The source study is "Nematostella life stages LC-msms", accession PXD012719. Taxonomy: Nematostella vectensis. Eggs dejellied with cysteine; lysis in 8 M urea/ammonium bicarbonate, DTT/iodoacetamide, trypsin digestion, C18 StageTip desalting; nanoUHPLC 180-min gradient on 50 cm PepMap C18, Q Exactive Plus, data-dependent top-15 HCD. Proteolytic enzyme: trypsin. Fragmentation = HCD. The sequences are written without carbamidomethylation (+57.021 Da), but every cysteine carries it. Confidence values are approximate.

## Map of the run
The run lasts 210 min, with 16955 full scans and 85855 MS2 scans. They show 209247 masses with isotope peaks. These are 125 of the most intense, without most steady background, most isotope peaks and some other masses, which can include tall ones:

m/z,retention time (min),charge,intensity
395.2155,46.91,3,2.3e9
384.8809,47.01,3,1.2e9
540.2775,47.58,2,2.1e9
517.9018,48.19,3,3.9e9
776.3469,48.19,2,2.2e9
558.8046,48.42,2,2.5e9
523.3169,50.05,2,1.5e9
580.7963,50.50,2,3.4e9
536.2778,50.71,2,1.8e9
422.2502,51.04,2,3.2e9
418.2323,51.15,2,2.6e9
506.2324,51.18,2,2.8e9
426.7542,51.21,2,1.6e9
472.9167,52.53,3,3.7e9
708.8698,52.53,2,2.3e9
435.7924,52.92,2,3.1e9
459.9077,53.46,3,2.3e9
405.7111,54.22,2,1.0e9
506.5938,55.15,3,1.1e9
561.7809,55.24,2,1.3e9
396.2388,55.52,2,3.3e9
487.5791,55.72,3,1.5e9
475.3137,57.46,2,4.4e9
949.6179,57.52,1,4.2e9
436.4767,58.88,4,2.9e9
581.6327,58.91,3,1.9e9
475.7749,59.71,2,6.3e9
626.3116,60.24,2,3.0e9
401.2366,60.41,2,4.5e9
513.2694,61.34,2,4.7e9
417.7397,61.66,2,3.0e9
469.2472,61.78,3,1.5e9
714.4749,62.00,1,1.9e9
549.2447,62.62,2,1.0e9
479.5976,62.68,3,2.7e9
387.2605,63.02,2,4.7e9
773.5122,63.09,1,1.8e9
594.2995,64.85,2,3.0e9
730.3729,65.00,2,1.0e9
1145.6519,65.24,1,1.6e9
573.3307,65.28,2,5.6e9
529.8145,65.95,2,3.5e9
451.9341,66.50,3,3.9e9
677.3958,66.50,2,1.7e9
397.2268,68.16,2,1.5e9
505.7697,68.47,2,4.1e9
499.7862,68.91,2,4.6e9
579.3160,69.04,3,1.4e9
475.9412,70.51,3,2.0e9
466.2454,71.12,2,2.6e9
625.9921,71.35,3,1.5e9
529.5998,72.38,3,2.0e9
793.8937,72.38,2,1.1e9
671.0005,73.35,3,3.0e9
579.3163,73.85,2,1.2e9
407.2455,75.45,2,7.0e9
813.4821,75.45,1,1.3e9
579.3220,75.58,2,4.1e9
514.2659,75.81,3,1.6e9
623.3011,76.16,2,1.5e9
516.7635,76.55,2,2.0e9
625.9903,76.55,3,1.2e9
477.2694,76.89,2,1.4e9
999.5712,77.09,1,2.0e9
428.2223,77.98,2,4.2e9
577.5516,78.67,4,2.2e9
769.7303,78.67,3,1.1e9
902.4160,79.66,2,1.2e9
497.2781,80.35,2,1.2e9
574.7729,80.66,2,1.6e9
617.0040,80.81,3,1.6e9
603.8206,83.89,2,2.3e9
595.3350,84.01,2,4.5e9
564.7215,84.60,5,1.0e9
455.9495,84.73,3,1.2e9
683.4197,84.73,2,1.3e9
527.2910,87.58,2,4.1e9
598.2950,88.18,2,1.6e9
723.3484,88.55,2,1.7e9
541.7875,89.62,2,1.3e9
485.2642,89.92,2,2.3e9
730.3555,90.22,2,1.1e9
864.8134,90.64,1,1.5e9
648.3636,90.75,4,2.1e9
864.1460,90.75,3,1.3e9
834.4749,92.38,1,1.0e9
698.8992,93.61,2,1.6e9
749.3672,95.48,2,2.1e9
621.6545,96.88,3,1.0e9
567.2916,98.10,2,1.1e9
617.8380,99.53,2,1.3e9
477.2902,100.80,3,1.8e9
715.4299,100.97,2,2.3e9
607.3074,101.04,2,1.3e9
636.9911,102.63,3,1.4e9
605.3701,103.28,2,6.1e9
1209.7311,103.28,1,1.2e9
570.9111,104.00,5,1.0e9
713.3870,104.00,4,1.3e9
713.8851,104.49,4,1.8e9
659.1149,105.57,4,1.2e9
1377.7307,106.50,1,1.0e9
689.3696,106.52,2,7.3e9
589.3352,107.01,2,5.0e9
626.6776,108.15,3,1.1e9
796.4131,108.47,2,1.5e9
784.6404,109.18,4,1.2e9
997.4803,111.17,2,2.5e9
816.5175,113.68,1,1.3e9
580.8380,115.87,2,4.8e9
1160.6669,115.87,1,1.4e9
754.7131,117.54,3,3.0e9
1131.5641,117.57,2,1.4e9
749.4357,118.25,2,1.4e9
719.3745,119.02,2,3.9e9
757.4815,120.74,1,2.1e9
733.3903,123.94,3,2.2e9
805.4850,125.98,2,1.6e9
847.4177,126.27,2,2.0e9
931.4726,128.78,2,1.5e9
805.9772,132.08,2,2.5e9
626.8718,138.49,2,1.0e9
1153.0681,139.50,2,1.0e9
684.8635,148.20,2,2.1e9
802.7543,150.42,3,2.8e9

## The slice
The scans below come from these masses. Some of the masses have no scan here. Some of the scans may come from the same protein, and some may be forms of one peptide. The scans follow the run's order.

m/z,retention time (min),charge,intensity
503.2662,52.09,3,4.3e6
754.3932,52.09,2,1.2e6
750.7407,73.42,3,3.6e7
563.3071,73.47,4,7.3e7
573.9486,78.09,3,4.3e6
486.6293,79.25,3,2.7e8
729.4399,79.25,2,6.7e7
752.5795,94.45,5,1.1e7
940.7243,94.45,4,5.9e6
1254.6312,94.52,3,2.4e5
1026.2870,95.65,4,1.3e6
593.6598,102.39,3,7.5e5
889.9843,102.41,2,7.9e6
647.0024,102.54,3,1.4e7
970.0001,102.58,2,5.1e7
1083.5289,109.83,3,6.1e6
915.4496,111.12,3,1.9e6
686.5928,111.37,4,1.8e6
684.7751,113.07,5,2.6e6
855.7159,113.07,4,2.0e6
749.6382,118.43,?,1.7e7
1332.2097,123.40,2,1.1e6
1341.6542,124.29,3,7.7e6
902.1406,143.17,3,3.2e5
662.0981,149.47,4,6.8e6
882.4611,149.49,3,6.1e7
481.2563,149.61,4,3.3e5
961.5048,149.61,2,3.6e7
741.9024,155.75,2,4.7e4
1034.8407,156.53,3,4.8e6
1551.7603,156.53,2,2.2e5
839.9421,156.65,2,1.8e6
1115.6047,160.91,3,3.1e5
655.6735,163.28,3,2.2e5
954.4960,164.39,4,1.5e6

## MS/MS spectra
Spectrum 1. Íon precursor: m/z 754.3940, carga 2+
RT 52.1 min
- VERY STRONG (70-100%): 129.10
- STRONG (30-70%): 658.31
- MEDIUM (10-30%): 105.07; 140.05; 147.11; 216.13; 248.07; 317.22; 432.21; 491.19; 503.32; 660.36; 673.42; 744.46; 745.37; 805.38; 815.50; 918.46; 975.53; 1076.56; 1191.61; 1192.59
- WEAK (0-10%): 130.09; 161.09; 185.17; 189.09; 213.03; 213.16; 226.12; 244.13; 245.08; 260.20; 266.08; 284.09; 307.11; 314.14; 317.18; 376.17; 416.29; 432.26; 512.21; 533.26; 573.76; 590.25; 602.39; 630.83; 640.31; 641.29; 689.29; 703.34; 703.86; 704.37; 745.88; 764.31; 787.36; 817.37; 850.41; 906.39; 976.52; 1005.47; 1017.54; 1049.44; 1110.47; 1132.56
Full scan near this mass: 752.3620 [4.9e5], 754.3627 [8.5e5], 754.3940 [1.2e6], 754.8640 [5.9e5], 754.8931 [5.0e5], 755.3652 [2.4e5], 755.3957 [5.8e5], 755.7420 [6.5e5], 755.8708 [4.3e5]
Leading candidate: TSKDTCAAAVSVGLK
How sure: confident, 99%
Protein: Enoyl-CoA hydratase (NEMVEDRAFT_v1g195800, A7T5A3)
Ion assignments:
129.10,y1-H2O
130.09,y1-NH3
147.11,y1
161.09,a2
189.09,b2
216.13,internal SK
244.13,internal KD
260.20,y2
317.18,b3
317.22,y3
416.29,y4
432.21,b4
503.32,y5
533.26,b5
602.39,y6
660.36,y13++
673.42,y7
703.86,y14++
704.37,y14++ isotope
744.46,y8
745.88,p-NH3++
764.31,b7
815.50,y9
906.39,b9
975.53,y10
1005.47,b10
1076.56,y11
1191.61,y12

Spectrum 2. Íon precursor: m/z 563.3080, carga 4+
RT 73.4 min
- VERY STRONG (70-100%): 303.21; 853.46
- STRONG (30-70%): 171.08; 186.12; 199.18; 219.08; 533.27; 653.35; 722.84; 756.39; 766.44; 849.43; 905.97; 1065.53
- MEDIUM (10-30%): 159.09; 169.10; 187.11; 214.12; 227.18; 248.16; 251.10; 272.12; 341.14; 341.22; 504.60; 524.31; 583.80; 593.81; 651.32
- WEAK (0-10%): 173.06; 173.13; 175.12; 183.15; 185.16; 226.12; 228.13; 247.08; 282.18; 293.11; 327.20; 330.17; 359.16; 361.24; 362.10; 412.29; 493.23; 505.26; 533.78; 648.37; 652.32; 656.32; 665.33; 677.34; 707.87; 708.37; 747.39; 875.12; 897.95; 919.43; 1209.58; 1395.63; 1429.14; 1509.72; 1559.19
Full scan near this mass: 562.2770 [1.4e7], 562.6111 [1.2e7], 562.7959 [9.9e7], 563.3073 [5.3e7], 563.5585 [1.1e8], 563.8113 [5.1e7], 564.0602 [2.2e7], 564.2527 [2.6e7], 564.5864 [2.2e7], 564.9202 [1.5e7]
Leading candidate: IINVIGEPIDERGPVETDKR
How sure: confident, 99%
Protein: ATP synthase subunit beta (NEMVEDRAFT_v1g230667, A7SPP0)
Ion assignments:
175.12,y1
199.18,a2
227.18,b2
303.21,y2
327.20,internal INV
330.17,internal VET
341.22,b3
504.60,y13+++
593.81,y10++
651.32,y11++
707.87,y12++
708.37,y12++ isotope
756.39,y13++
849.43,y15++
905.97,y16++

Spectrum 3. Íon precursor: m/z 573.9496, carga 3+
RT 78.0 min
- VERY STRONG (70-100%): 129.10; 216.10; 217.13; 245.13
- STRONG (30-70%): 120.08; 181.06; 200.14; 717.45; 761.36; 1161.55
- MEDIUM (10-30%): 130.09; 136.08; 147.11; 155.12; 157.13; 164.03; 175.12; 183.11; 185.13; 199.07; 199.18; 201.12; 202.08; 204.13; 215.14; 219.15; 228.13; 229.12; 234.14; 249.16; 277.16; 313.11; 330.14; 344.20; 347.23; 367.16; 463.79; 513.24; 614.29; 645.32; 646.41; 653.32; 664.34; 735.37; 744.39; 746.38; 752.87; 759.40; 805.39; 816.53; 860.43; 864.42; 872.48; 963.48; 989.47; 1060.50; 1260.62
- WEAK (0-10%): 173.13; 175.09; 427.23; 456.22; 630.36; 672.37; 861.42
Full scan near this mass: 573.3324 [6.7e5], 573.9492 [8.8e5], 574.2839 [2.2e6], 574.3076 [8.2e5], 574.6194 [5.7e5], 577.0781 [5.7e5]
Leading candidate: SQPFVTAEVFTGHDGK
How sure: confident, 99%
Protein: ATP synthase subunit beta (NEMVEDRAFT_v1g230667, A7SPP0)
Ion assignments:
120.08,imm(F)
129.10,y1-H2O
130.09,y1-NH3
147.11,y1
199.07,b2-NH3
204.13,y2
216.10,b2
344.20,internal PFV
456.22,y4
513.24,y5
614.29,y6
645.32,internal PFVTAE
752.87,y14++
761.36,y7
989.47,y9
1060.50,y10
1161.55,y11
1260.62,y12

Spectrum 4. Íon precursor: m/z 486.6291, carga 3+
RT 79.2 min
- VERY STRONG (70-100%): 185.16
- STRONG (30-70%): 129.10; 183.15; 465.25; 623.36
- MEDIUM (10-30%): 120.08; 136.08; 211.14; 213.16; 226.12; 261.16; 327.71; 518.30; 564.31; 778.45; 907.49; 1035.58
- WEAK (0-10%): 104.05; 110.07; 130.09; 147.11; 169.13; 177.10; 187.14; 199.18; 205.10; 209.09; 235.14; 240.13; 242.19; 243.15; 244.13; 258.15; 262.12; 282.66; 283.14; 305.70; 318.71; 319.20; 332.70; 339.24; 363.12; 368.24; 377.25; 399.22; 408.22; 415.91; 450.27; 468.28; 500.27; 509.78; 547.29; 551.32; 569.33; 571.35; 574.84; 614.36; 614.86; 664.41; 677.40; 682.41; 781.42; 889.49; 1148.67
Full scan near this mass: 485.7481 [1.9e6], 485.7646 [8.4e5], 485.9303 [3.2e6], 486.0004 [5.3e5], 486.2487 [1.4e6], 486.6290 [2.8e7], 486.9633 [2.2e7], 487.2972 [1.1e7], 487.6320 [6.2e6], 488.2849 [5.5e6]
Leading candidate: LVPLKETIVGFNK
How sure: confident, 99%
Protein: ATP synthase subunit beta (NEMVEDRAFT_v1g230667, A7SPP0)
Ion assignments:
120.08,imm(F)
129.10,y1-H2O
130.09,y1-NH3
147.11,y1
177.10,internal GF-CO
183.15,internal PL-CO
185.16,a2
205.10,internal GF
211.14,internal PL
213.16,b2
240.13,internal KE-H2O
242.19,internal LK
243.15,y2-H2O
244.13,y2-NH3
258.15,internal KE
261.16,y2
262.12,internal FN
282.66,y5++
339.24,internal PLK
408.22,y3
415.91,y11+++
465.25,y4
468.28,internal PLKE
509.78,y9-NH3++
518.30,y9++
547.29,y5-NH3
564.31,y5
569.33,internal PLKET
574.84,y10++
614.36,y11-H2O++
614.86,y11-H2O++ isotope
623.36,y11++
677.40,y6
682.41,internal PLKETI
778.45,y7
889.49,y8-H2O
907.49,y8
1035.58,y9
1148.67,y10

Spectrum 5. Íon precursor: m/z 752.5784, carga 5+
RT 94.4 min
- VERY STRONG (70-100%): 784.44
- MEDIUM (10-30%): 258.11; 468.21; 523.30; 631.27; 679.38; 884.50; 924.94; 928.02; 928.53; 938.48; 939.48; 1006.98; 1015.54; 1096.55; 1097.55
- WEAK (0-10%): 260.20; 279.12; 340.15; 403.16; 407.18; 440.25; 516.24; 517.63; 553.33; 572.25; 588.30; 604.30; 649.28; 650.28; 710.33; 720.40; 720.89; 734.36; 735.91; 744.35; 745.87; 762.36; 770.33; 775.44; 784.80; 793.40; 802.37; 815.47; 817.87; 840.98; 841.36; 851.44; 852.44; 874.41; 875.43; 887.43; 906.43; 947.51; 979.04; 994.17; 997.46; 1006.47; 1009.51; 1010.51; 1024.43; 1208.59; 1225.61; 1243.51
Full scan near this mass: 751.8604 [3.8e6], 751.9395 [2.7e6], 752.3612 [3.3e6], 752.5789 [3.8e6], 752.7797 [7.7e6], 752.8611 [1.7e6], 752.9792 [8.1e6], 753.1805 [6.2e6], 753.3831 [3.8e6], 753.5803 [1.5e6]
Leading candidate: EVEQYIPEHCVFASNTSSLPITQIAEASKRPEK
How sure: fairly confident, 90%
Protein: Enoyl-CoA hydratase (NEMVEDRAFT_v1g195800, A7T5A3)
Ion assignments:
258.11,internal EQ
340.15,b3-H2O
440.25,internal PITQ
468.21,b4-H2O
523.30,y14+++
553.33,internal PITQI
631.27,b5-H2O
649.28,b5
679.38,y12++
735.91,y13++
744.35,b6-H2O
762.36,b6
770.33,internal PEHCVF
775.44,y14-H2O++
784.44,y14++
815.47,y7
840.98,y15++
884.50,y16++
928.02,y17++
1015.54,y9

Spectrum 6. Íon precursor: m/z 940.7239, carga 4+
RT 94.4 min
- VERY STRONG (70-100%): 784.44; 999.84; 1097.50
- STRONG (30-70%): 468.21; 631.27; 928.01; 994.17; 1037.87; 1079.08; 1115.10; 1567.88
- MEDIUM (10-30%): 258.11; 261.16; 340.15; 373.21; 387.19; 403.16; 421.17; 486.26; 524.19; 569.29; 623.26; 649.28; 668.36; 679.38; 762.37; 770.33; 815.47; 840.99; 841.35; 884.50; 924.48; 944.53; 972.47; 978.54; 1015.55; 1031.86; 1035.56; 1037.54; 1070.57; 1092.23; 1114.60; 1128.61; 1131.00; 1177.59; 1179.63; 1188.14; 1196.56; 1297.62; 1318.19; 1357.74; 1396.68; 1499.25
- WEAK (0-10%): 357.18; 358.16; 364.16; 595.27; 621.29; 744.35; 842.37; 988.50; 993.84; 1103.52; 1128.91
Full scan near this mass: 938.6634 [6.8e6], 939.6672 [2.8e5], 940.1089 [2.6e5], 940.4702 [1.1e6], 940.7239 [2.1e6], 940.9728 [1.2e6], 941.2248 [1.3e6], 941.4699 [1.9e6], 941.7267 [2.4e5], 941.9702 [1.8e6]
Leading candidate: EVEQYIPEHCVFASNTSSLPITQIAEASKRPEK isolated at M+1
How sure: confident, 99%
Protein: Enoyl-CoA hydratase (NEMVEDRAFT_v1g195800, A7T5A3)
Ion assignments:
258.11,internal EQ
340.15,b3-H2O
357.18,internal VEQ
358.16,b3
364.16,internal PEH
373.21,y3
403.16,internal EQY-H2O
421.17,internal EQY
468.21,b4-H2O
524.19,internal PEHC
621.29,a5
623.26,internal PEHCV
631.27,b5-H2O
649.28,b5
679.38,y12++
744.35,b6-H2O
762.37,b6
770.33,internal PEHCVF
784.44,y14++
815.47,y7
840.99,y15++
884.50,y16++
924.48,y25+++
928.01,y17++
978.54,y18++
999.84,y27+++
1015.55,y9
1035.56,y19++
1037.54,y28+++
1037.87,y28+++ isotope
1070.57,y20-NH3++
1079.08,y20++
1114.60,y21++
1115.10,y21++ isotope
1177.59,y31+++
1179.63,y22-NH3++
1188.14,y22++
1357.74,y12
1499.25,y27++
1567.88,y14

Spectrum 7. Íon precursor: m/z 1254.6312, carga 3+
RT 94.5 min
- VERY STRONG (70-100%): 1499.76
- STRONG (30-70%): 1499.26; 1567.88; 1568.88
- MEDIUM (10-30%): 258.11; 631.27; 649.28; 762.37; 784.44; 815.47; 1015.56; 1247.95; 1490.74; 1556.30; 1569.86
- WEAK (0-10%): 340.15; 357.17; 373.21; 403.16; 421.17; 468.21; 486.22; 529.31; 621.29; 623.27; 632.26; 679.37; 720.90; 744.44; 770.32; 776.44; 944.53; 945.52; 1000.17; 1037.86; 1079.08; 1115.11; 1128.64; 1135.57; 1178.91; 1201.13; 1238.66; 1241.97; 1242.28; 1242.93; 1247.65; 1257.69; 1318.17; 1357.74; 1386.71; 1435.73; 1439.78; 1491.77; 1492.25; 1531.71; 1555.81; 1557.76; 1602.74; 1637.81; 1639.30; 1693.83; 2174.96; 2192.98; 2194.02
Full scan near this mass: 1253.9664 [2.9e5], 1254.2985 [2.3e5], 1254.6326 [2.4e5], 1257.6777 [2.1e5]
Leading candidate: EVEQYIPEHCVFASN[Deamidated]TSSLPITQIAEASKRPEK isolated at M+2
How sure: fairly confident, 90%
Protein: Enoyl-CoA hydratase (NEMVEDRAFT_v1g195800, A7T5A3)
Ion assignments:
258.11,internal EQ
340.15,b3-H2O
357.17,internal VEQ
373.21,y3
403.16,internal EQY-H2O
421.17,internal EQY
468.21,b4-H2O
486.22,b4
529.31,y4
621.29,a5
631.27,b5-H2O
632.26,b5-NH3
649.28,b5
679.37,y12++
744.44,y6
762.37,b6
770.32,internal PEHCVF
784.44,y14++
815.47,y7
944.53,y8
1015.56,y9
1128.64,y10
1247.95,p-H2O+++
1318.17,y24++
1357.74,y12
1386.71,y25++
1490.74,y27-H2O++
1499.76,y27++
1531.71,b12
1556.30,y28++
1567.88,y14
1568.88,y14 isotope
1602.74,b13
1637.81,y29++
2174.96,b19-H2O
2192.98,b19

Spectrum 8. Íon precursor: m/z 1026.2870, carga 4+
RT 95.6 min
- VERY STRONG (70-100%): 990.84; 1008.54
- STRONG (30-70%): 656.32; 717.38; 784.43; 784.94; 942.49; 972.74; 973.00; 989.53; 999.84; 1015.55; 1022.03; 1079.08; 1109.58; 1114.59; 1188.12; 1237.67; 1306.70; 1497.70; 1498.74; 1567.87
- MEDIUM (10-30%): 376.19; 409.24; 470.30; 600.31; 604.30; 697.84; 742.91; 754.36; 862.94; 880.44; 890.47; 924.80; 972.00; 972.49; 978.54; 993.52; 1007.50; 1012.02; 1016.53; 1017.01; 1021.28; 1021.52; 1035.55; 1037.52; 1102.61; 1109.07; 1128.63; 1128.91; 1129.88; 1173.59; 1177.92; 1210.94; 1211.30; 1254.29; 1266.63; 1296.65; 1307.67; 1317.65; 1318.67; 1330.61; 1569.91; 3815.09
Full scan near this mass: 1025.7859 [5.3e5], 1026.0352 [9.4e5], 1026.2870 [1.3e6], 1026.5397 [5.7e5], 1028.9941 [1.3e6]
Leading candidate: VIKEVEQYIPEHCVFASNTSSLPITQIAEASKRPEK isolated at M+3
How sure: fairly confident, 90%
Protein: Enoyl-CoA hydratase (NEMVEDRAFT_v1g195800, A7T5A3)
Ion assignments:
470.30,b4
784.43,y14++
862.94,b14++
972.00,b16++
972.49,b8-NH3
978.54,y18++
989.53,b8
999.84,y27+++
1015.55,y9
1021.28,p-NH3++++
1021.52,p-NH3++++ isotope
1035.55,y19++
1037.52,y28+++
1079.08,y20++
1102.61,b9
1114.59,y21++
1128.63,y10
1188.12,y22++
1237.67,y23++
1266.63,b22++
1567.87,y14

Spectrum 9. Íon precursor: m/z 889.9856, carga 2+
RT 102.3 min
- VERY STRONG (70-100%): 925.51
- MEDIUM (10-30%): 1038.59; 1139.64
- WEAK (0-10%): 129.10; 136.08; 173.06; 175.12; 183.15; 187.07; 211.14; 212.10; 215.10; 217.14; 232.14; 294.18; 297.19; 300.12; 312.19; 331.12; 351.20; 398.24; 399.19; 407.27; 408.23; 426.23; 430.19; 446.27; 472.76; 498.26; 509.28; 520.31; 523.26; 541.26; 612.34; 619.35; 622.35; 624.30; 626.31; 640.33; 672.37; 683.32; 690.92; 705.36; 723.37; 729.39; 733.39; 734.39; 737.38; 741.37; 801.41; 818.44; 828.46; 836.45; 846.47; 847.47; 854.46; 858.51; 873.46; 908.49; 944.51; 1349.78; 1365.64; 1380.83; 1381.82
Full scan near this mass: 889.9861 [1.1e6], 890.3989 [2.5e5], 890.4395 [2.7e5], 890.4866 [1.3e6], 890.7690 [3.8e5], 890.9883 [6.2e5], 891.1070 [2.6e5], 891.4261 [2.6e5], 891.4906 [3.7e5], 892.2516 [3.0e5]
Leading candidate: VDTGGPITIPVGPETLGR
How sure: confident, 99%
Protein: ATP synthase subunit beta (NEMVEDRAFT_v1g230667, A7SPP0)
Ion assignments:
175.12,y1
183.15,internal PI-CO
211.14,internal PI
212.10,internal GGP
215.10,b2
232.14,y2
294.18,internal PIT-H2O
312.19,internal PIT
331.12,internal DTGG
351.20,internal PVGP
430.19,b5
446.27,y4
498.26,internal PETLG
612.34,a7
640.33,b7
672.37,y6
723.37,b8-H2O
729.39,y7
741.37,b8
828.46,y8
836.45,b9-H2O
854.46,b9
908.49,y9-NH3
925.51,y9
1038.59,y10
1139.64,y11
1349.78,y13

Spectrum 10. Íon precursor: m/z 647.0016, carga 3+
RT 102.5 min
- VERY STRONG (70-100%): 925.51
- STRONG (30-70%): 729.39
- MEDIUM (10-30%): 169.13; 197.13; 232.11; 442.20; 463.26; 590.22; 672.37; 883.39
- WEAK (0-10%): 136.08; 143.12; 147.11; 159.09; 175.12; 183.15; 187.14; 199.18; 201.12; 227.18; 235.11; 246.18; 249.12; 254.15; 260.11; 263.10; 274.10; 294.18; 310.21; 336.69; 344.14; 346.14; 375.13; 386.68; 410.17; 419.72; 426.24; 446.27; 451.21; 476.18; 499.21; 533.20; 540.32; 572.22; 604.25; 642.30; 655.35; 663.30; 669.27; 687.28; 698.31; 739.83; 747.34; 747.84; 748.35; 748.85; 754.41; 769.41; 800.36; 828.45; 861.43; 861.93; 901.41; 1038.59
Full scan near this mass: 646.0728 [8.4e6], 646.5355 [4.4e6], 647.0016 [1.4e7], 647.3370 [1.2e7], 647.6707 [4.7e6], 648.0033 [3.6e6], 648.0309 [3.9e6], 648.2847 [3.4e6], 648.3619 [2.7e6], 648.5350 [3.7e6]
Compared with scan 9, this peptide measures about 160.03 Da heavier. Recurring here: that scan's y1, y4, y6, y7, y8, y9 and y10. Shifted by that mass: scan 9's b2 to 375.13 (b3 here), b5 to 590.22 (b6 here), b7 to 800.36 (b8 here), b8 to 901.41 (b9 here).
Leading candidate: CVDTGGPITIPVGPETLGR
How sure: confident, 99%
Protein: ATP synthase subunit beta (NEMVEDRAFT_v1g230667, A7SPP0)
Ion assignments:
169.13,internal PV-CO
175.12,y1
197.13,internal PV
232.11,a2
254.15,internal PVG
260.11,b2
274.10,internal DTG
310.21,internal IPV
336.69,y6++
375.13,b3
446.27,y4
463.26,y9++
476.18,b4
533.20,b5
572.22,b6-H2O
590.22,b6
655.35,y6-NH3
669.27,b7-H2O
672.37,y6
687.28,b7
729.39,y7
800.36,b8
828.45,y8
883.39,b9-H2O
901.41,b9
925.51,y9
1038.59,y10

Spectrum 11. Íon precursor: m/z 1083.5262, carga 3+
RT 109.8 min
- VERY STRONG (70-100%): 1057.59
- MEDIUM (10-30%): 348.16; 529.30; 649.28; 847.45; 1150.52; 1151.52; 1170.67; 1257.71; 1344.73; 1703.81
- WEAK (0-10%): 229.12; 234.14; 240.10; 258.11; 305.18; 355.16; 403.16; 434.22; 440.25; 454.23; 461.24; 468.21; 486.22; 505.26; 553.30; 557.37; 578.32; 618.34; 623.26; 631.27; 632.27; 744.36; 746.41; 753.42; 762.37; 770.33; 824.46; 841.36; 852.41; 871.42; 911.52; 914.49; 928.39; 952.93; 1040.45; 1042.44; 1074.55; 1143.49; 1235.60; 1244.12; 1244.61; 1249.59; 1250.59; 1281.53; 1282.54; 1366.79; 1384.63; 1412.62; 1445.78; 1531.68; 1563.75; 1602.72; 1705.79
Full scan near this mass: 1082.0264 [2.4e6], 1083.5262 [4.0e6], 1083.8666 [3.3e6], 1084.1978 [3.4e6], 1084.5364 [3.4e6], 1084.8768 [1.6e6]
Relative to scan 5, this peptide measures about 510.30 Da lighter. Recurring here: scan 5's b5 and b6. Moved by the same mass, divided by the ion's charge: scan 5's y14++ to 529.30 (y10++ here).
Leading candidate: EVEQYIPEHCVFASNTSSLPITQIAEASK
How sure: confident, 99%
Protein: Enoyl-CoA hydratase (NEMVEDRAFT_v1g195800, A7T5A3)
Ion assignments:
229.12,b2
234.14,y2
240.10,internal EQ-H2O
258.11,internal EQ
305.18,y3
434.22,y4
440.25,internal PITQ
468.21,b4-H2O
486.22,b4
505.26,y5
529.30,y10++
618.34,y6
623.26,internal PEHCV
631.27,b5-H2O
649.28,b5
744.36,b6-H2O
746.41,y7
762.37,b6
770.33,internal PEHCVF
847.45,y8
952.93,b16++
1057.59,y10
1170.67,y11
1235.60,y23-NH3++
1244.12,y23++
1257.71,y12
1344.73,y13
1384.63,b11
1445.78,y14
1531.68,b12
1602.72,b13

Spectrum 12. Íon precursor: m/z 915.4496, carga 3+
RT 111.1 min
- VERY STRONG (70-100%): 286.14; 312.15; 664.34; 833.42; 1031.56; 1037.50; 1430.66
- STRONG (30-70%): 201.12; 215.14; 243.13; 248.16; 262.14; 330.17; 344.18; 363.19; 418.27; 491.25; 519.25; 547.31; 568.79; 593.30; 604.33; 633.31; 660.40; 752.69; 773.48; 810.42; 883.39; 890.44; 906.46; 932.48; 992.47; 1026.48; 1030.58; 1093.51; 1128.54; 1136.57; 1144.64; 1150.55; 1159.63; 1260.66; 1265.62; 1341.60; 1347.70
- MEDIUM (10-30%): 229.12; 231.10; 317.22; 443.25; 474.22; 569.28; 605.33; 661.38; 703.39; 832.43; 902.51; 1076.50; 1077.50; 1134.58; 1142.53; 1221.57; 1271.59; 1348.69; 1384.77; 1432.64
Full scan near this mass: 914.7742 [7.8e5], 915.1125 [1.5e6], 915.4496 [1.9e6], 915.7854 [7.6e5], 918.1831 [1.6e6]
Leading candidate: AAIHAEAPEFVEMSTEQEILETGIK isolated at M+1
How sure: fairly confident, 85%
Protein: ATP synthase subunit beta (NEMVEDRAFT_v1g230667, A7SPP0)
Ion assignments:
201.12,y4-NH3++
317.22,y3
344.18,internal LET
418.27,y4
443.25,y8-NH3++
519.25,b10++
547.31,y5
568.79,b11++
593.30,b6
633.31,b12++
660.40,y6
664.34,b7
773.48,y7
890.44,b9
902.51,y8
1030.58,y9
1037.50,b10
1136.57,b11
1159.63,y10
1260.66,y11
1265.62,b12
1347.70,y12

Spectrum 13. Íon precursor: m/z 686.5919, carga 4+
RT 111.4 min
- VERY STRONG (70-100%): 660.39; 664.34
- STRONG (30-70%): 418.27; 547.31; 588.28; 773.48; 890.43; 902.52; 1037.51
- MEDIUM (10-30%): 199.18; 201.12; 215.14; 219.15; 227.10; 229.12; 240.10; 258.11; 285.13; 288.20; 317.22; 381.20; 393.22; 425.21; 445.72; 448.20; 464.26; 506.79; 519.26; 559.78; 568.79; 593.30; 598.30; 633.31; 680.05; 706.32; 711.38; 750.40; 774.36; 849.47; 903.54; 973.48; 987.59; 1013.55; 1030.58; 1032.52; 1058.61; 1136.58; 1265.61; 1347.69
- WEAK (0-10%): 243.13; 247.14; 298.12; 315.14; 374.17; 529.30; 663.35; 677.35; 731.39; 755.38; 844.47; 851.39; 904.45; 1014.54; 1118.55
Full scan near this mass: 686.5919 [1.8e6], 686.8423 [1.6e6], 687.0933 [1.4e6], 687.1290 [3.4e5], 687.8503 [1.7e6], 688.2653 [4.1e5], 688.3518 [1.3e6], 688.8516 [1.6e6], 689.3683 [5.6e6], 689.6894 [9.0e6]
Leading candidate: AAIHAEAPEFVEMSTEQEILETGIK
How sure: confident, 99%
Protein: ATP synthase subunit beta (NEMVEDRAFT_v1g230667, A7SPP0)
Ion assignments:
201.12,y4-NH3++
215.14,internal EI-CO
219.15,internal FV-CO
227.10,internal PE
229.12,internal VE
240.10,internal EQ-H2O
243.13,internal EI
247.14,internal FV
258.11,internal EQ
317.22,y3
374.17,internal PEF
381.20,b8++
393.22,b4
418.27,y4
445.72,b9++
464.26,b5
506.79,y9-H2O++
519.26,b10++
529.30,y5-H2O
547.31,y5
559.78,b11-H2O++
568.79,b11++
593.30,b6
633.31,b12++
660.39,y6
664.34,b7
773.48,y7
890.43,b9
902.52,y8
1013.55,y9-NH3
1030.58,y9
1037.51,b10
1118.55,b11-H2O
1136.58,b11
1265.61,b12
1347.69,y12

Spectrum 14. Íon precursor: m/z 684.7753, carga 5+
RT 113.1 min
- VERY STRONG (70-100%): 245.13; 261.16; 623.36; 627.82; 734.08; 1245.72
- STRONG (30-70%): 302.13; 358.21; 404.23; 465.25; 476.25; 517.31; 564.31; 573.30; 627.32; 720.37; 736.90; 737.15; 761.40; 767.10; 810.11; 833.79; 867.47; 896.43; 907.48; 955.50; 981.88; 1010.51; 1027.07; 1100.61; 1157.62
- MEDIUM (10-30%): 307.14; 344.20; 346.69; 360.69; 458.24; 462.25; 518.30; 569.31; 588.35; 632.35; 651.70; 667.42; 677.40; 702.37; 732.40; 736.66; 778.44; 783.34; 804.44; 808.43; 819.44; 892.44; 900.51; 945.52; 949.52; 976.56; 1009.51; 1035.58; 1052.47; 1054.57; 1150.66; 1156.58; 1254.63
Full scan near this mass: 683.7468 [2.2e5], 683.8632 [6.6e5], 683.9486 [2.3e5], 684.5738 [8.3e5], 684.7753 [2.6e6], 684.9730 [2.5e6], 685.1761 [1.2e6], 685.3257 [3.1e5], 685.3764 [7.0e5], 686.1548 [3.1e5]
Leading candidate: FLSQPFVTAEVFTGHDGKLVPLKETIVGFNK isolated at M+1
How sure: confident, 99%
Protein: ATP synthase subunit beta (NEMVEDRAFT_v1g230667, A7SPP0)
Ion assignments:
245.13,internal PF
261.16,b2
302.13,internal TAE
344.20,internal PFV
458.24,b4-H2O
465.25,y4
476.25,b4
518.30,y9++
564.31,y5
573.30,b5
623.36,y11++
632.35,y17+++
677.40,y6
702.37,b6-H2O
720.37,b6
734.08,y20+++
767.10,y21+++
778.44,y7
810.11,y22+++
819.44,b7
833.79,y23+++
867.47,y24+++
900.51,y25+++
907.48,y8
949.52,y26+++
976.56,y18++
981.88,y27+++
1027.07,y19++
1035.58,y9
1100.61,y20++
1245.72,y11

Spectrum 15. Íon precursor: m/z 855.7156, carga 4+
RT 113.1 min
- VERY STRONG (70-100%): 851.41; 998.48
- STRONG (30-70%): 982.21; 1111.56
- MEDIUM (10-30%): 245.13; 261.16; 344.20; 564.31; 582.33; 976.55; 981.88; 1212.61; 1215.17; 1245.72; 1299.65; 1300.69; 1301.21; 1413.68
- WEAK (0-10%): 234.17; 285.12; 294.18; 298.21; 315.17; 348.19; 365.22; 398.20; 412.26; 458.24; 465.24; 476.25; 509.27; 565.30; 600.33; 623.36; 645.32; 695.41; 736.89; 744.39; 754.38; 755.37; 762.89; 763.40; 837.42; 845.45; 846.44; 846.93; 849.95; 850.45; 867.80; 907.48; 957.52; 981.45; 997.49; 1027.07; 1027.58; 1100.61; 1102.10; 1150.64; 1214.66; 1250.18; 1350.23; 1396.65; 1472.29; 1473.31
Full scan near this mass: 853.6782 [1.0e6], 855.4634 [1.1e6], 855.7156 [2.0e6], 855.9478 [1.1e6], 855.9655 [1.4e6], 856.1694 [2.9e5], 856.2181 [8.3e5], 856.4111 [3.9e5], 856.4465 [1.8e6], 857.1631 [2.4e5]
Leading candidate: FLSQPFVTAEVFTGHDGKLVPLKETIVGFNK isolated at M+1
How sure: fairly confident, 90%
Protein: ATP synthase subunit beta (NEMVEDRAFT_v1g230667, A7SPP0)
Ion assignments:
261.16,b2
344.20,internal PFV
348.19,b3
458.24,b4-H2O
465.24,y4
476.25,b4
564.31,y5
623.36,y11++
645.32,internal PFVTAE
907.48,y8
976.55,y18++
981.88,y27+++
1027.07,y19++
1027.58,y19++ isotope
1100.61,y20++
1214.66,y22++
1215.17,y22++ isotope
1245.72,y11
1250.18,y23++
1300.69,y24++
1350.23,y25++
1472.29,y27++

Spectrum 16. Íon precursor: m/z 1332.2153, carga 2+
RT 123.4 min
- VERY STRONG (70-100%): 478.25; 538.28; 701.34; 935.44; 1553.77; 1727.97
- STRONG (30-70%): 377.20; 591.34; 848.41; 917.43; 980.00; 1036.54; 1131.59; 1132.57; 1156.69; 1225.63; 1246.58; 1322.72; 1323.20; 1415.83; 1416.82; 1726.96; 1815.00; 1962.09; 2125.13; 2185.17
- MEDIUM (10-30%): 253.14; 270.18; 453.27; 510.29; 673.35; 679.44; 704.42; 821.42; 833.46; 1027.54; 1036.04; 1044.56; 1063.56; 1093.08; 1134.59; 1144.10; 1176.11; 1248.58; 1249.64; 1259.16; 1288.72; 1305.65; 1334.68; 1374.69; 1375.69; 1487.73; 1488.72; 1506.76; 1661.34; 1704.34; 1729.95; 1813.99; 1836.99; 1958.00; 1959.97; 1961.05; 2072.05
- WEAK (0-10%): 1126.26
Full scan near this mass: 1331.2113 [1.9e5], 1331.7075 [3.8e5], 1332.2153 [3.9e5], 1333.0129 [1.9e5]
Leading candidate: VIGMHYFSPVDKMPLLEIITTEK isolated at M+2
How sure: confident, 99%
Protein: Enoyl-CoA hydratase (NEMVEDRAFT_v1g195800, A7T5A3)
Ion assignments:
270.18,b3
377.20,y3
453.27,internal PLLE
478.25,y4
510.29,a5
538.28,b5
591.34,y5
673.35,a6
679.44,internal PLLEII
701.34,b6
704.42,y6
833.46,y7
848.41,b7
917.43,b8-H2O
935.44,b8
1027.54,b18-NH3++
1036.04,b18++
1036.54,b18++ isotope
1131.59,b10
1134.59,b20-NH3++
1156.69,y10
1246.58,b11
1249.64,b22-NH3++
1374.69,b12
1375.69,b12 isotope
1415.83,y12
1416.82,y12 isotope
1487.73,b13-H2O
1488.72,b13-NH3
1726.96,y15
1727.97,y15 isotope
1813.99,y16
1815.00,y16 isotope
1958.00,b17
1961.05,y17

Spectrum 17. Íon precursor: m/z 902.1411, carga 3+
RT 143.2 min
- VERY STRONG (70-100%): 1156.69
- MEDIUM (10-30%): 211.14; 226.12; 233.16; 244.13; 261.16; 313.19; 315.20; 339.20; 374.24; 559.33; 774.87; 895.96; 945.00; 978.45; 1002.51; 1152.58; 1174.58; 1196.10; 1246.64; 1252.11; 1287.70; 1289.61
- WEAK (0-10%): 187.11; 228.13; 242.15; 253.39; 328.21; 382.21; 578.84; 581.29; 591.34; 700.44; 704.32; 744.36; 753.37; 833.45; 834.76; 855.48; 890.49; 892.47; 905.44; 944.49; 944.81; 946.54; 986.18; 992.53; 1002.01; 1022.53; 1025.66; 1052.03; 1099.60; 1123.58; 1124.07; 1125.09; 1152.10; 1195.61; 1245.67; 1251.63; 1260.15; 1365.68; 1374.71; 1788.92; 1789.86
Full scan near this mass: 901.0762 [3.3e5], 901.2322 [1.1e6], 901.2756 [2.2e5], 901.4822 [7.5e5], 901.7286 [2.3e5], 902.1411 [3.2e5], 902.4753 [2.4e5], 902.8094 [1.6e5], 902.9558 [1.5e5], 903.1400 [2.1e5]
Leading candidate: [Carbamyl]-VIGMHYFSPVDKMPLLEIITTEK
How sure: leaning, 75%
Protein: Enoyl-CoA hydratase (NEMVEDRAFT_v1g195800, A7T5A3), if the peptide is right
Ion assignments:
313.19,b3
578.84,y10++
581.29,b5
591.34,y5
744.36,b6
774.87,b13++
833.45,y7
855.48,y15-NH3++
946.54,y8
978.45,b8
1156.69,y10
1174.58,b10
1287.70,y11
1289.61,b11

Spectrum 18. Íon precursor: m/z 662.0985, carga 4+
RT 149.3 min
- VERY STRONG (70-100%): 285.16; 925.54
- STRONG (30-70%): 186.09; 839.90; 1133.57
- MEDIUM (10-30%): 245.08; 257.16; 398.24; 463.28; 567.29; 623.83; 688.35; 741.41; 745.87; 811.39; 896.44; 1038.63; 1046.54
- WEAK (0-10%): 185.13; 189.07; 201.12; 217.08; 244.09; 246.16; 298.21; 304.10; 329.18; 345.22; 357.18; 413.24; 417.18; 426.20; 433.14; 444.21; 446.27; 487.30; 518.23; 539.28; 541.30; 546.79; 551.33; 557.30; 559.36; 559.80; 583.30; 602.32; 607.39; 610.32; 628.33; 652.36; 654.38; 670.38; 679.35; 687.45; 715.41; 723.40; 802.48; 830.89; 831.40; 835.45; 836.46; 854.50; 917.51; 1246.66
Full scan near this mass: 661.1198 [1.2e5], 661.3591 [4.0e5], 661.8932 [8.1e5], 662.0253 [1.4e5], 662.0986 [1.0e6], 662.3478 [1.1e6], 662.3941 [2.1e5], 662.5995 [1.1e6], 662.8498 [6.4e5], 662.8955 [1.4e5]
Leading candidate: SLQDIIAILGMDELSEDDKLTVAR
How sure: confident, 99%
Protein: ATP synthase subunit beta (NEMVEDRAFT_v1g230667, A7SPP0)
Ion assignments:
185.13,internal IA
189.07,internal GM
201.12,b2
217.08,internal SE
244.09,internal QD
245.08,internal DE
246.16,y2
298.21,internal IIA
304.10,internal GMD
329.18,b3
345.22,y3
357.18,internal LQD
413.24,internal DIIA
417.18,internal LGMD
426.20,b4-H2O
433.14,internal GMDE
444.21,b4
446.27,y4
539.28,b5-H2O
557.30,b5
559.36,y5
567.29,y10++
623.83,y11++
652.36,b6-H2O
670.38,b6
679.35,y12-H2O++
687.45,y6
688.35,y12++
723.40,b7-H2O
741.41,b7
745.87,y13++
802.48,y7
811.39,y14++
830.89,y15-H2O++
831.40,y15-H2O++ isotope
839.90,y15++
854.50,b8
896.44,y16++
917.51,y8
1046.54,y9
1133.57,y10
1246.66,y11

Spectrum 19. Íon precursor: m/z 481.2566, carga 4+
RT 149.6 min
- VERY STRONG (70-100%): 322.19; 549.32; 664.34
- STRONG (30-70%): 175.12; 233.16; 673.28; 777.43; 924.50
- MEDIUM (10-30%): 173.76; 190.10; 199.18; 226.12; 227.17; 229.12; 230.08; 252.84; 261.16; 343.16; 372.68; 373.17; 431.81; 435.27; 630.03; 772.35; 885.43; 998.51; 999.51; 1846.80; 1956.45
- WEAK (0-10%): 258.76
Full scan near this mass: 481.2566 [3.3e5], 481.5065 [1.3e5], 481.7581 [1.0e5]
Leading candidate: DKEGQDVLLFIDNIFR
How sure: confident, 99%
Protein: ATP synthase subunit beta (NEMVEDRAFT_v1g230667, A7SPP0)
Ion assignments:
175.12,y1
199.18,internal LL-CO
226.12,b2-H2O
227.17,internal LL
229.12,internal ID
230.08,internal DN
233.16,internal LF-CO
261.16,internal LF
322.19,y2
343.16,internal QDV
373.17,b3
435.27,y3
549.32,y4
664.34,y5
673.28,b6
772.35,b7
777.43,y6
885.43,b8
924.50,y7
998.51,b9

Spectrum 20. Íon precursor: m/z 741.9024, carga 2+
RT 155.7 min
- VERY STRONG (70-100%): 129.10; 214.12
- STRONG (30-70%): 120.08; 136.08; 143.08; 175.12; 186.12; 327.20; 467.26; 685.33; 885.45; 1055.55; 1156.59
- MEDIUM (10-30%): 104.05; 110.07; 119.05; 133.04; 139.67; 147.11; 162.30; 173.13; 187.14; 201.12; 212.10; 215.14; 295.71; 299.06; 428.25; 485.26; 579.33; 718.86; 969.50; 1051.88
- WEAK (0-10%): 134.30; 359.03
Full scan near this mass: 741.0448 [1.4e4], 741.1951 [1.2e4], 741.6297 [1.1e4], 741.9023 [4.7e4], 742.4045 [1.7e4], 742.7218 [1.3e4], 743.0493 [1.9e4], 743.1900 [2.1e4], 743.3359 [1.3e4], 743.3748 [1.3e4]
Leading candidate: [Carbamyl]-VALTGLTVAEYFR
How sure: fairly confident, 90%
Protein: ATP synthase subunit beta (NEMVEDRAFT_v1g230667, A7SPP0)
Ion assignments:
120.08,imm(F)
136.08,imm(Y)
143.08,b1
173.13,internal TV-CO
175.12,y1
186.12,a2
187.14,internal LT-CO
201.12,internal TV
214.12,b2
215.14,internal LT
327.20,b3
428.25,b4
467.26,b5-H2O
485.26,y3
685.33,y5
885.45,y7
1055.55,y9
1156.59,y10

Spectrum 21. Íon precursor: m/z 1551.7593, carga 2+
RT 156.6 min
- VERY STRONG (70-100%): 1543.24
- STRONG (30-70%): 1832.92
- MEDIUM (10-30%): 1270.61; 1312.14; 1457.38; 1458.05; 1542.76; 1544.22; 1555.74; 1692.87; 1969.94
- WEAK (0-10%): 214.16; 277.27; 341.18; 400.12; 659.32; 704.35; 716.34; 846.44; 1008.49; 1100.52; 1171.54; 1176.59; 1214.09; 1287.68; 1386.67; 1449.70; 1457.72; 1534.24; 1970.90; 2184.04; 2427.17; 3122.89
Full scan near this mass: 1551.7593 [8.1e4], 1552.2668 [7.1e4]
Leading candidate: QFGFPVGSVTLADEVGLDVACHVAEDLEK
How sure: fairly confident, 90%
Protein: Enoyl-CoA hydratase (NEMVEDRAFT_v1g195800, A7T5A3)
Ion assignments:
341.18,internal PVGS
659.32,b6-NH3
704.35,y6
716.34,b7-NH3
1100.52,y9
1171.54,y10
1176.59,y22-H2O++
1214.09,y23++
1270.61,y11
1312.14,y25++
1542.76,p-H2O++
1543.24,p-NH3++
1555.74,y14
1832.92,b18
1969.94,y18
2184.04,y20
2427.17,y23

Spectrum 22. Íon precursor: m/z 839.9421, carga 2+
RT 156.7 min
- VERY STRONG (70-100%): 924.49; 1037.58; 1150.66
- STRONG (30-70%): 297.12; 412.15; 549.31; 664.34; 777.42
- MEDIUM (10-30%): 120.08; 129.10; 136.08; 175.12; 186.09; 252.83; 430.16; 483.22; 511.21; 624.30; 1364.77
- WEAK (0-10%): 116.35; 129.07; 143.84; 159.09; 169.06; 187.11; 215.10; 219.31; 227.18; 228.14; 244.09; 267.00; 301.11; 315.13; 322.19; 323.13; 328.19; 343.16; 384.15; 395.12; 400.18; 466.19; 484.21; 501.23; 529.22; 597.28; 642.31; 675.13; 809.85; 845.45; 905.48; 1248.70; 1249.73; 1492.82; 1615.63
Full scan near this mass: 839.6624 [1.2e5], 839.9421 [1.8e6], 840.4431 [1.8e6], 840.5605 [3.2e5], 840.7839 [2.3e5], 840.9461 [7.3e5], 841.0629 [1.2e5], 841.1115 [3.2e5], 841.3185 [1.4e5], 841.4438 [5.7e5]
Relative to scan 19, this peptide measures about 243.13 Da lighter. Recurring here: scan 19's y1, y2, y4, y5, y6 and y7. Moved by the same mass: that scan's b6 to 430.16 (b4 here), b7 to 529.22 (b5 here), b8 to 642.31 (b6 here).
Leading candidate: EGQDVLLFIDNIFR
How sure: confident, 99%
Protein: ATP synthase subunit beta (NEMVEDRAFT_v1g230667, A7SPP0)
Ion assignments:
120.08,imm(F)
169.06,b2-H2O
175.12,y1
186.09,internal GQ
187.11,internal DV-CO
215.10,internal DV
227.18,internal LL
228.14,internal NI
244.09,internal QD
297.12,b3-H2O
301.11,internal GQD
315.13,b3
322.19,y2
328.19,internal DVL
343.16,internal QDV
400.18,internal GQDV
412.15,b4-H2O
430.16,b4
501.23,a5
511.21,b5-H2O
529.22,b5
549.31,y4
624.30,b6-H2O
642.31,b6
664.34,y5
777.42,y6
924.49,y7
1037.58,y8
1150.66,y9
1249.73,y10
1364.77,y11
1492.82,y12

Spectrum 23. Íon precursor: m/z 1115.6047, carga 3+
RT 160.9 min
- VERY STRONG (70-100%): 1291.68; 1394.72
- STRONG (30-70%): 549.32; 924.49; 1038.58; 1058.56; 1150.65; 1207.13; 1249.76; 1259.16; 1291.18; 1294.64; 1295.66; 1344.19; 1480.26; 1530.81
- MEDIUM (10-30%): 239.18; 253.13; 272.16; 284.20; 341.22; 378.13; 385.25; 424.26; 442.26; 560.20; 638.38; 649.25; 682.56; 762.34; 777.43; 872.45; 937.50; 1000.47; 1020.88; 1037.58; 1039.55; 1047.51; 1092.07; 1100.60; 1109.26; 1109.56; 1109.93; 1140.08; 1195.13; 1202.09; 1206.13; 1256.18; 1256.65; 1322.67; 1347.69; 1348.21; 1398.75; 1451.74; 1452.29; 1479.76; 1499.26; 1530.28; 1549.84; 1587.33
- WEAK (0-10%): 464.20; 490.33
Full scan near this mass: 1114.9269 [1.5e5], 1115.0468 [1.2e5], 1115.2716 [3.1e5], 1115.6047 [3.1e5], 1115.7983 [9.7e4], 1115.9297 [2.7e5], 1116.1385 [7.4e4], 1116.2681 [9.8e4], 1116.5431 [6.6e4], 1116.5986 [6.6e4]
Leading candidate: VALTGLTVAEYFRDKEGQDVLLFIDNIFR isolated at M+2
How sure: fairly confident, 90%
Protein: ATP synthase subunit beta (NEMVEDRAFT_v1g230667, A7SPP0)
Ion assignments:
272.16,internal LTG
284.20,b3
385.25,b4
424.26,b5-H2O
442.26,b5
549.32,y4
638.38,b7-H2O
777.43,y6
924.49,y7
1037.58,y8
1038.58,y8 isotope
1039.55,y17++
1047.51,b19++
1100.60,b11-H2O
1109.26,p-NH3+++
1150.65,y9
1259.16,y20++
1294.64,y21++
1344.19,y22++
1394.72,y23++
1479.76,y25++
1480.26,y25++ isotope
1530.28,y26++
1549.84,y13

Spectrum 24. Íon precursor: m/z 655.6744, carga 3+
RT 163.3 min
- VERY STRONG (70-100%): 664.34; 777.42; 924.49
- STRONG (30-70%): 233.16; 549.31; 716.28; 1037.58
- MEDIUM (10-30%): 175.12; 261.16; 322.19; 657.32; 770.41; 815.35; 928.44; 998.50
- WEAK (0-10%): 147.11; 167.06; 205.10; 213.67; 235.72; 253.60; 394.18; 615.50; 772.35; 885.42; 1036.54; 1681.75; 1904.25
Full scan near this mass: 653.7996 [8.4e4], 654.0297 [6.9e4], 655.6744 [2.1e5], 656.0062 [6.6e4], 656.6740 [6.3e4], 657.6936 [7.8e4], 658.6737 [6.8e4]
Against scan 19, this peptide measures about 43.00 Da heavier. Shared peaks include scan 19's y1, y2, y4, y5, y6 and y7. Moved by the same mass: that scan's b6 to 716.28, b7 to 815.35, b8 to 928.44.
Leading candidate: [Carbamyl]-DKEGQDVLLFIDNIFR
How sure: leaning, 70%
Protein: ATP synthase subunit beta (NEMVEDRAFT_v1g230667, A7SPP0), if the peptide is right
Ion assignments:
175.12,y1
233.16,internal LF-CO
261.16,internal LF
322.19,y2
549.31,y4
664.34,y5
716.28,b6
777.42,y6
815.35,b7
924.49,y7
928.44,b8
1037.58,y8

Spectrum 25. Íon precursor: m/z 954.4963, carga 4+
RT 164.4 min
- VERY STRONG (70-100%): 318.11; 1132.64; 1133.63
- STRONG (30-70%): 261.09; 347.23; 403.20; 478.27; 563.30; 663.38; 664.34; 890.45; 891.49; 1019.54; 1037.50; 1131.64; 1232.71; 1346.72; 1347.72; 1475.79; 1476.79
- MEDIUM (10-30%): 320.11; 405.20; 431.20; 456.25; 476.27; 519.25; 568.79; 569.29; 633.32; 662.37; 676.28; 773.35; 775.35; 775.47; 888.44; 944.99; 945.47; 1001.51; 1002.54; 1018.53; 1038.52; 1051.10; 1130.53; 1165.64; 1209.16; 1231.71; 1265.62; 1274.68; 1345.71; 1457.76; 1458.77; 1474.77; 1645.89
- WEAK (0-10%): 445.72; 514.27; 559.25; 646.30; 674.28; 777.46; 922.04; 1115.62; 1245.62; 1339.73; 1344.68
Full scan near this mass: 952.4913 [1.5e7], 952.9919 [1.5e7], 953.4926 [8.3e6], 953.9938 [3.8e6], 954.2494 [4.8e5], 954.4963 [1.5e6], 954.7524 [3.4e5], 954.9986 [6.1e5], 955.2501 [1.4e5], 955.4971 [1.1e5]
Leading candidate: AAIHAEAPEFVEMSTEQEILETGIKVVDLLAPYAK isolated at M+2
How sure: fairly confident, 90%
Protein: ATP synthase subunit beta (NEMVEDRAFT_v1g230667, A7SPP0)
Ion assignments:
445.72,b9++
478.27,y4
519.25,b10++
568.79,b11++
569.29,b11++ isotope
633.32,b12++
664.34,b7
775.47,y7
922.04,y17++
1037.50,b10
1165.64,y21++
1209.16,y22++
1265.62,b12
1274.68,y23++

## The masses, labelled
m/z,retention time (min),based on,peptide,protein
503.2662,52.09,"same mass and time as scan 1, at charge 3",TSKDTCAAAVSVGLK,Enoyl-CoA hydratase (A7T5A3)
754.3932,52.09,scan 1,TSKDTCAAAVSVGLK,Enoyl-CoA hydratase (A7T5A3)
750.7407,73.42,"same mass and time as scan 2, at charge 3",IINVIGEPIDERGPVETDKR,ATP synthase subunit beta (A7SPP0)
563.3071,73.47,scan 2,IINVIGEPIDERGPVETDKR,ATP synthase subunit beta (A7SPP0)
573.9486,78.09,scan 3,SQPFVTAEVFTGHDGK,ATP synthase subunit beta (A7SPP0)
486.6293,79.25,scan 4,LVPLKETIVGFNK,ATP synthase subunit beta (A7SPP0)
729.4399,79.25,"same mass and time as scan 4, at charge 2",LVPLKETIVGFNK,ATP synthase subunit beta (A7SPP0)
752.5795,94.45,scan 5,EVEQYIPEHCVFASNTSSLPITQIAEASKRPEK,Enoyl-CoA hydratase (A7T5A3)
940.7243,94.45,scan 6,EVEQYIPEHCVFASNTSSLPITQIAEASKRPEK isolated at M+1,Enoyl-CoA hydratase (A7T5A3)
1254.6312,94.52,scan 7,EVEQYIPEHCVFASN[Deamidated]TSSLPITQIAEASKRPEK isolated at M+2,Enoyl-CoA hydratase (A7T5A3)
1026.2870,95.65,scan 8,VIKEVEQYIPEHCVFASNTSSLPITQIAEASKRPEK isolated at M+3,Enoyl-CoA hydratase (A7T5A3)
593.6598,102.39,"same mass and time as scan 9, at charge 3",VDTGGPITIPVGPETLGR,ATP synthase subunit beta (A7SPP0)
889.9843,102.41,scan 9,VDTGGPITIPVGPETLGR,ATP synthase subunit beta (A7SPP0)
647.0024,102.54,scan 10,CVDTGGPITIPVGPETLGR,ATP synthase subunit beta (A7SPP0)
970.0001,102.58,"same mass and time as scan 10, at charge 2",CVDTGGPITIPVGPETLGR,ATP synthase subunit beta (A7SPP0)
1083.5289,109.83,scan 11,EVEQYIPEHCVFASNTSSLPITQIAEASK,Enoyl-CoA hydratase (A7T5A3)
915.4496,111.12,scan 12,AAIHAEAPEFVEMSTEQEILETGIK isolated at M+1,ATP synthase subunit beta (A7SPP0)
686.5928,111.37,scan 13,AAIHAEAPEFVEMSTEQEILETGIK,ATP synthase subunit beta (A7SPP0)
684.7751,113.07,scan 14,FLSQPFVTAEVFTGHDGKLVPLKETIVGFNK isolated at M+1,ATP synthase subunit beta (A7SPP0)
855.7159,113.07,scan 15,FLSQPFVTAEVFTGHDGKLVPLKETIVGFNK isolated at M+1,ATP synthase subunit beta (A7SPP0)
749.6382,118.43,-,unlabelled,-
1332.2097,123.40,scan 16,VIGMHYFSPVDKMPLLEIITTEK isolated at M+2,Enoyl-CoA hydratase (A7T5A3)
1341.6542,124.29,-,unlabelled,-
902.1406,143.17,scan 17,[Carbamyl]-VIGMHYFSPVDKMPLLEIITTEK (uncertain),"Enoyl-CoA hydratase (A7T5A3), if the peptide is right"
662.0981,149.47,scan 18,SLQDIIAILGMDELSEDDKLTVAR,ATP synthase subunit beta (A7SPP0)
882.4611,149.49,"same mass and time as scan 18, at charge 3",SLQDIIAILGMDELSEDDKLTVAR,ATP synthase subunit beta (A7SPP0)
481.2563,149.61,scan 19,DKEGQDVLLFIDNIFR,ATP synthase subunit beta (A7SPP0)
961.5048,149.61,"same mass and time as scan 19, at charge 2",DKEGQDVLLFIDNIFR,ATP synthase subunit beta (A7SPP0)
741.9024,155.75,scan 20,[Carbamyl]-VALTGLTVAEYFR,ATP synthase subunit beta (A7SPP0)
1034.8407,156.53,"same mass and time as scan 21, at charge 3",QFGFPVGSVTLADEVGLDVACHVAEDLEK,Enoyl-CoA hydratase (A7T5A3)
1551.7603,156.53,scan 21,QFGFPVGSVTLADEVGLDVACHVAEDLEK,Enoyl-CoA hydratase (A7T5A3)
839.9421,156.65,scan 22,EGQDVLLFIDNIFR,ATP synthase subunit beta (A7SPP0)
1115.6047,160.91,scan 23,VALTGLTVAEYFRDKEGQDVLLFIDNIFR isolated at M+2,ATP synthase subunit beta (A7SPP0)
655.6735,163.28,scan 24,[Carbamyl]-DKEGQDVLLFIDNIFR (uncertain),"ATP synthase subunit beta (A7SPP0), if the peptide is right"
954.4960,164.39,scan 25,AAIHAEAPEFVEMSTEQEILETGIKVVDLLAPYAK isolated at M+2,ATP synthase subunit beta (A7SPP0)

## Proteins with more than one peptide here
- Scans 1, 5, 6, 7, 8, 11, 16 and 21: 6 peptides of Enoyl-CoA hydratase (NEMVEDRAFT_v1g195800, A7T5A3). These scans cover residues 102-175 and 221-249 of its 406 residues. Scan 17 may belong here too.
- Scans 2, 3, 4, 9, 10, 12, 13, 14, 15, 18, 19, 20, 22, 23 and 25: 13 peptides of ATP synthase subunit beta (NEMVEDRAFT_v1g230667, A7SPP0). These scans cover residues 13-86, 170-198, 321-344 and 351-381 of its 416 residues. Scan 24 may belong here too.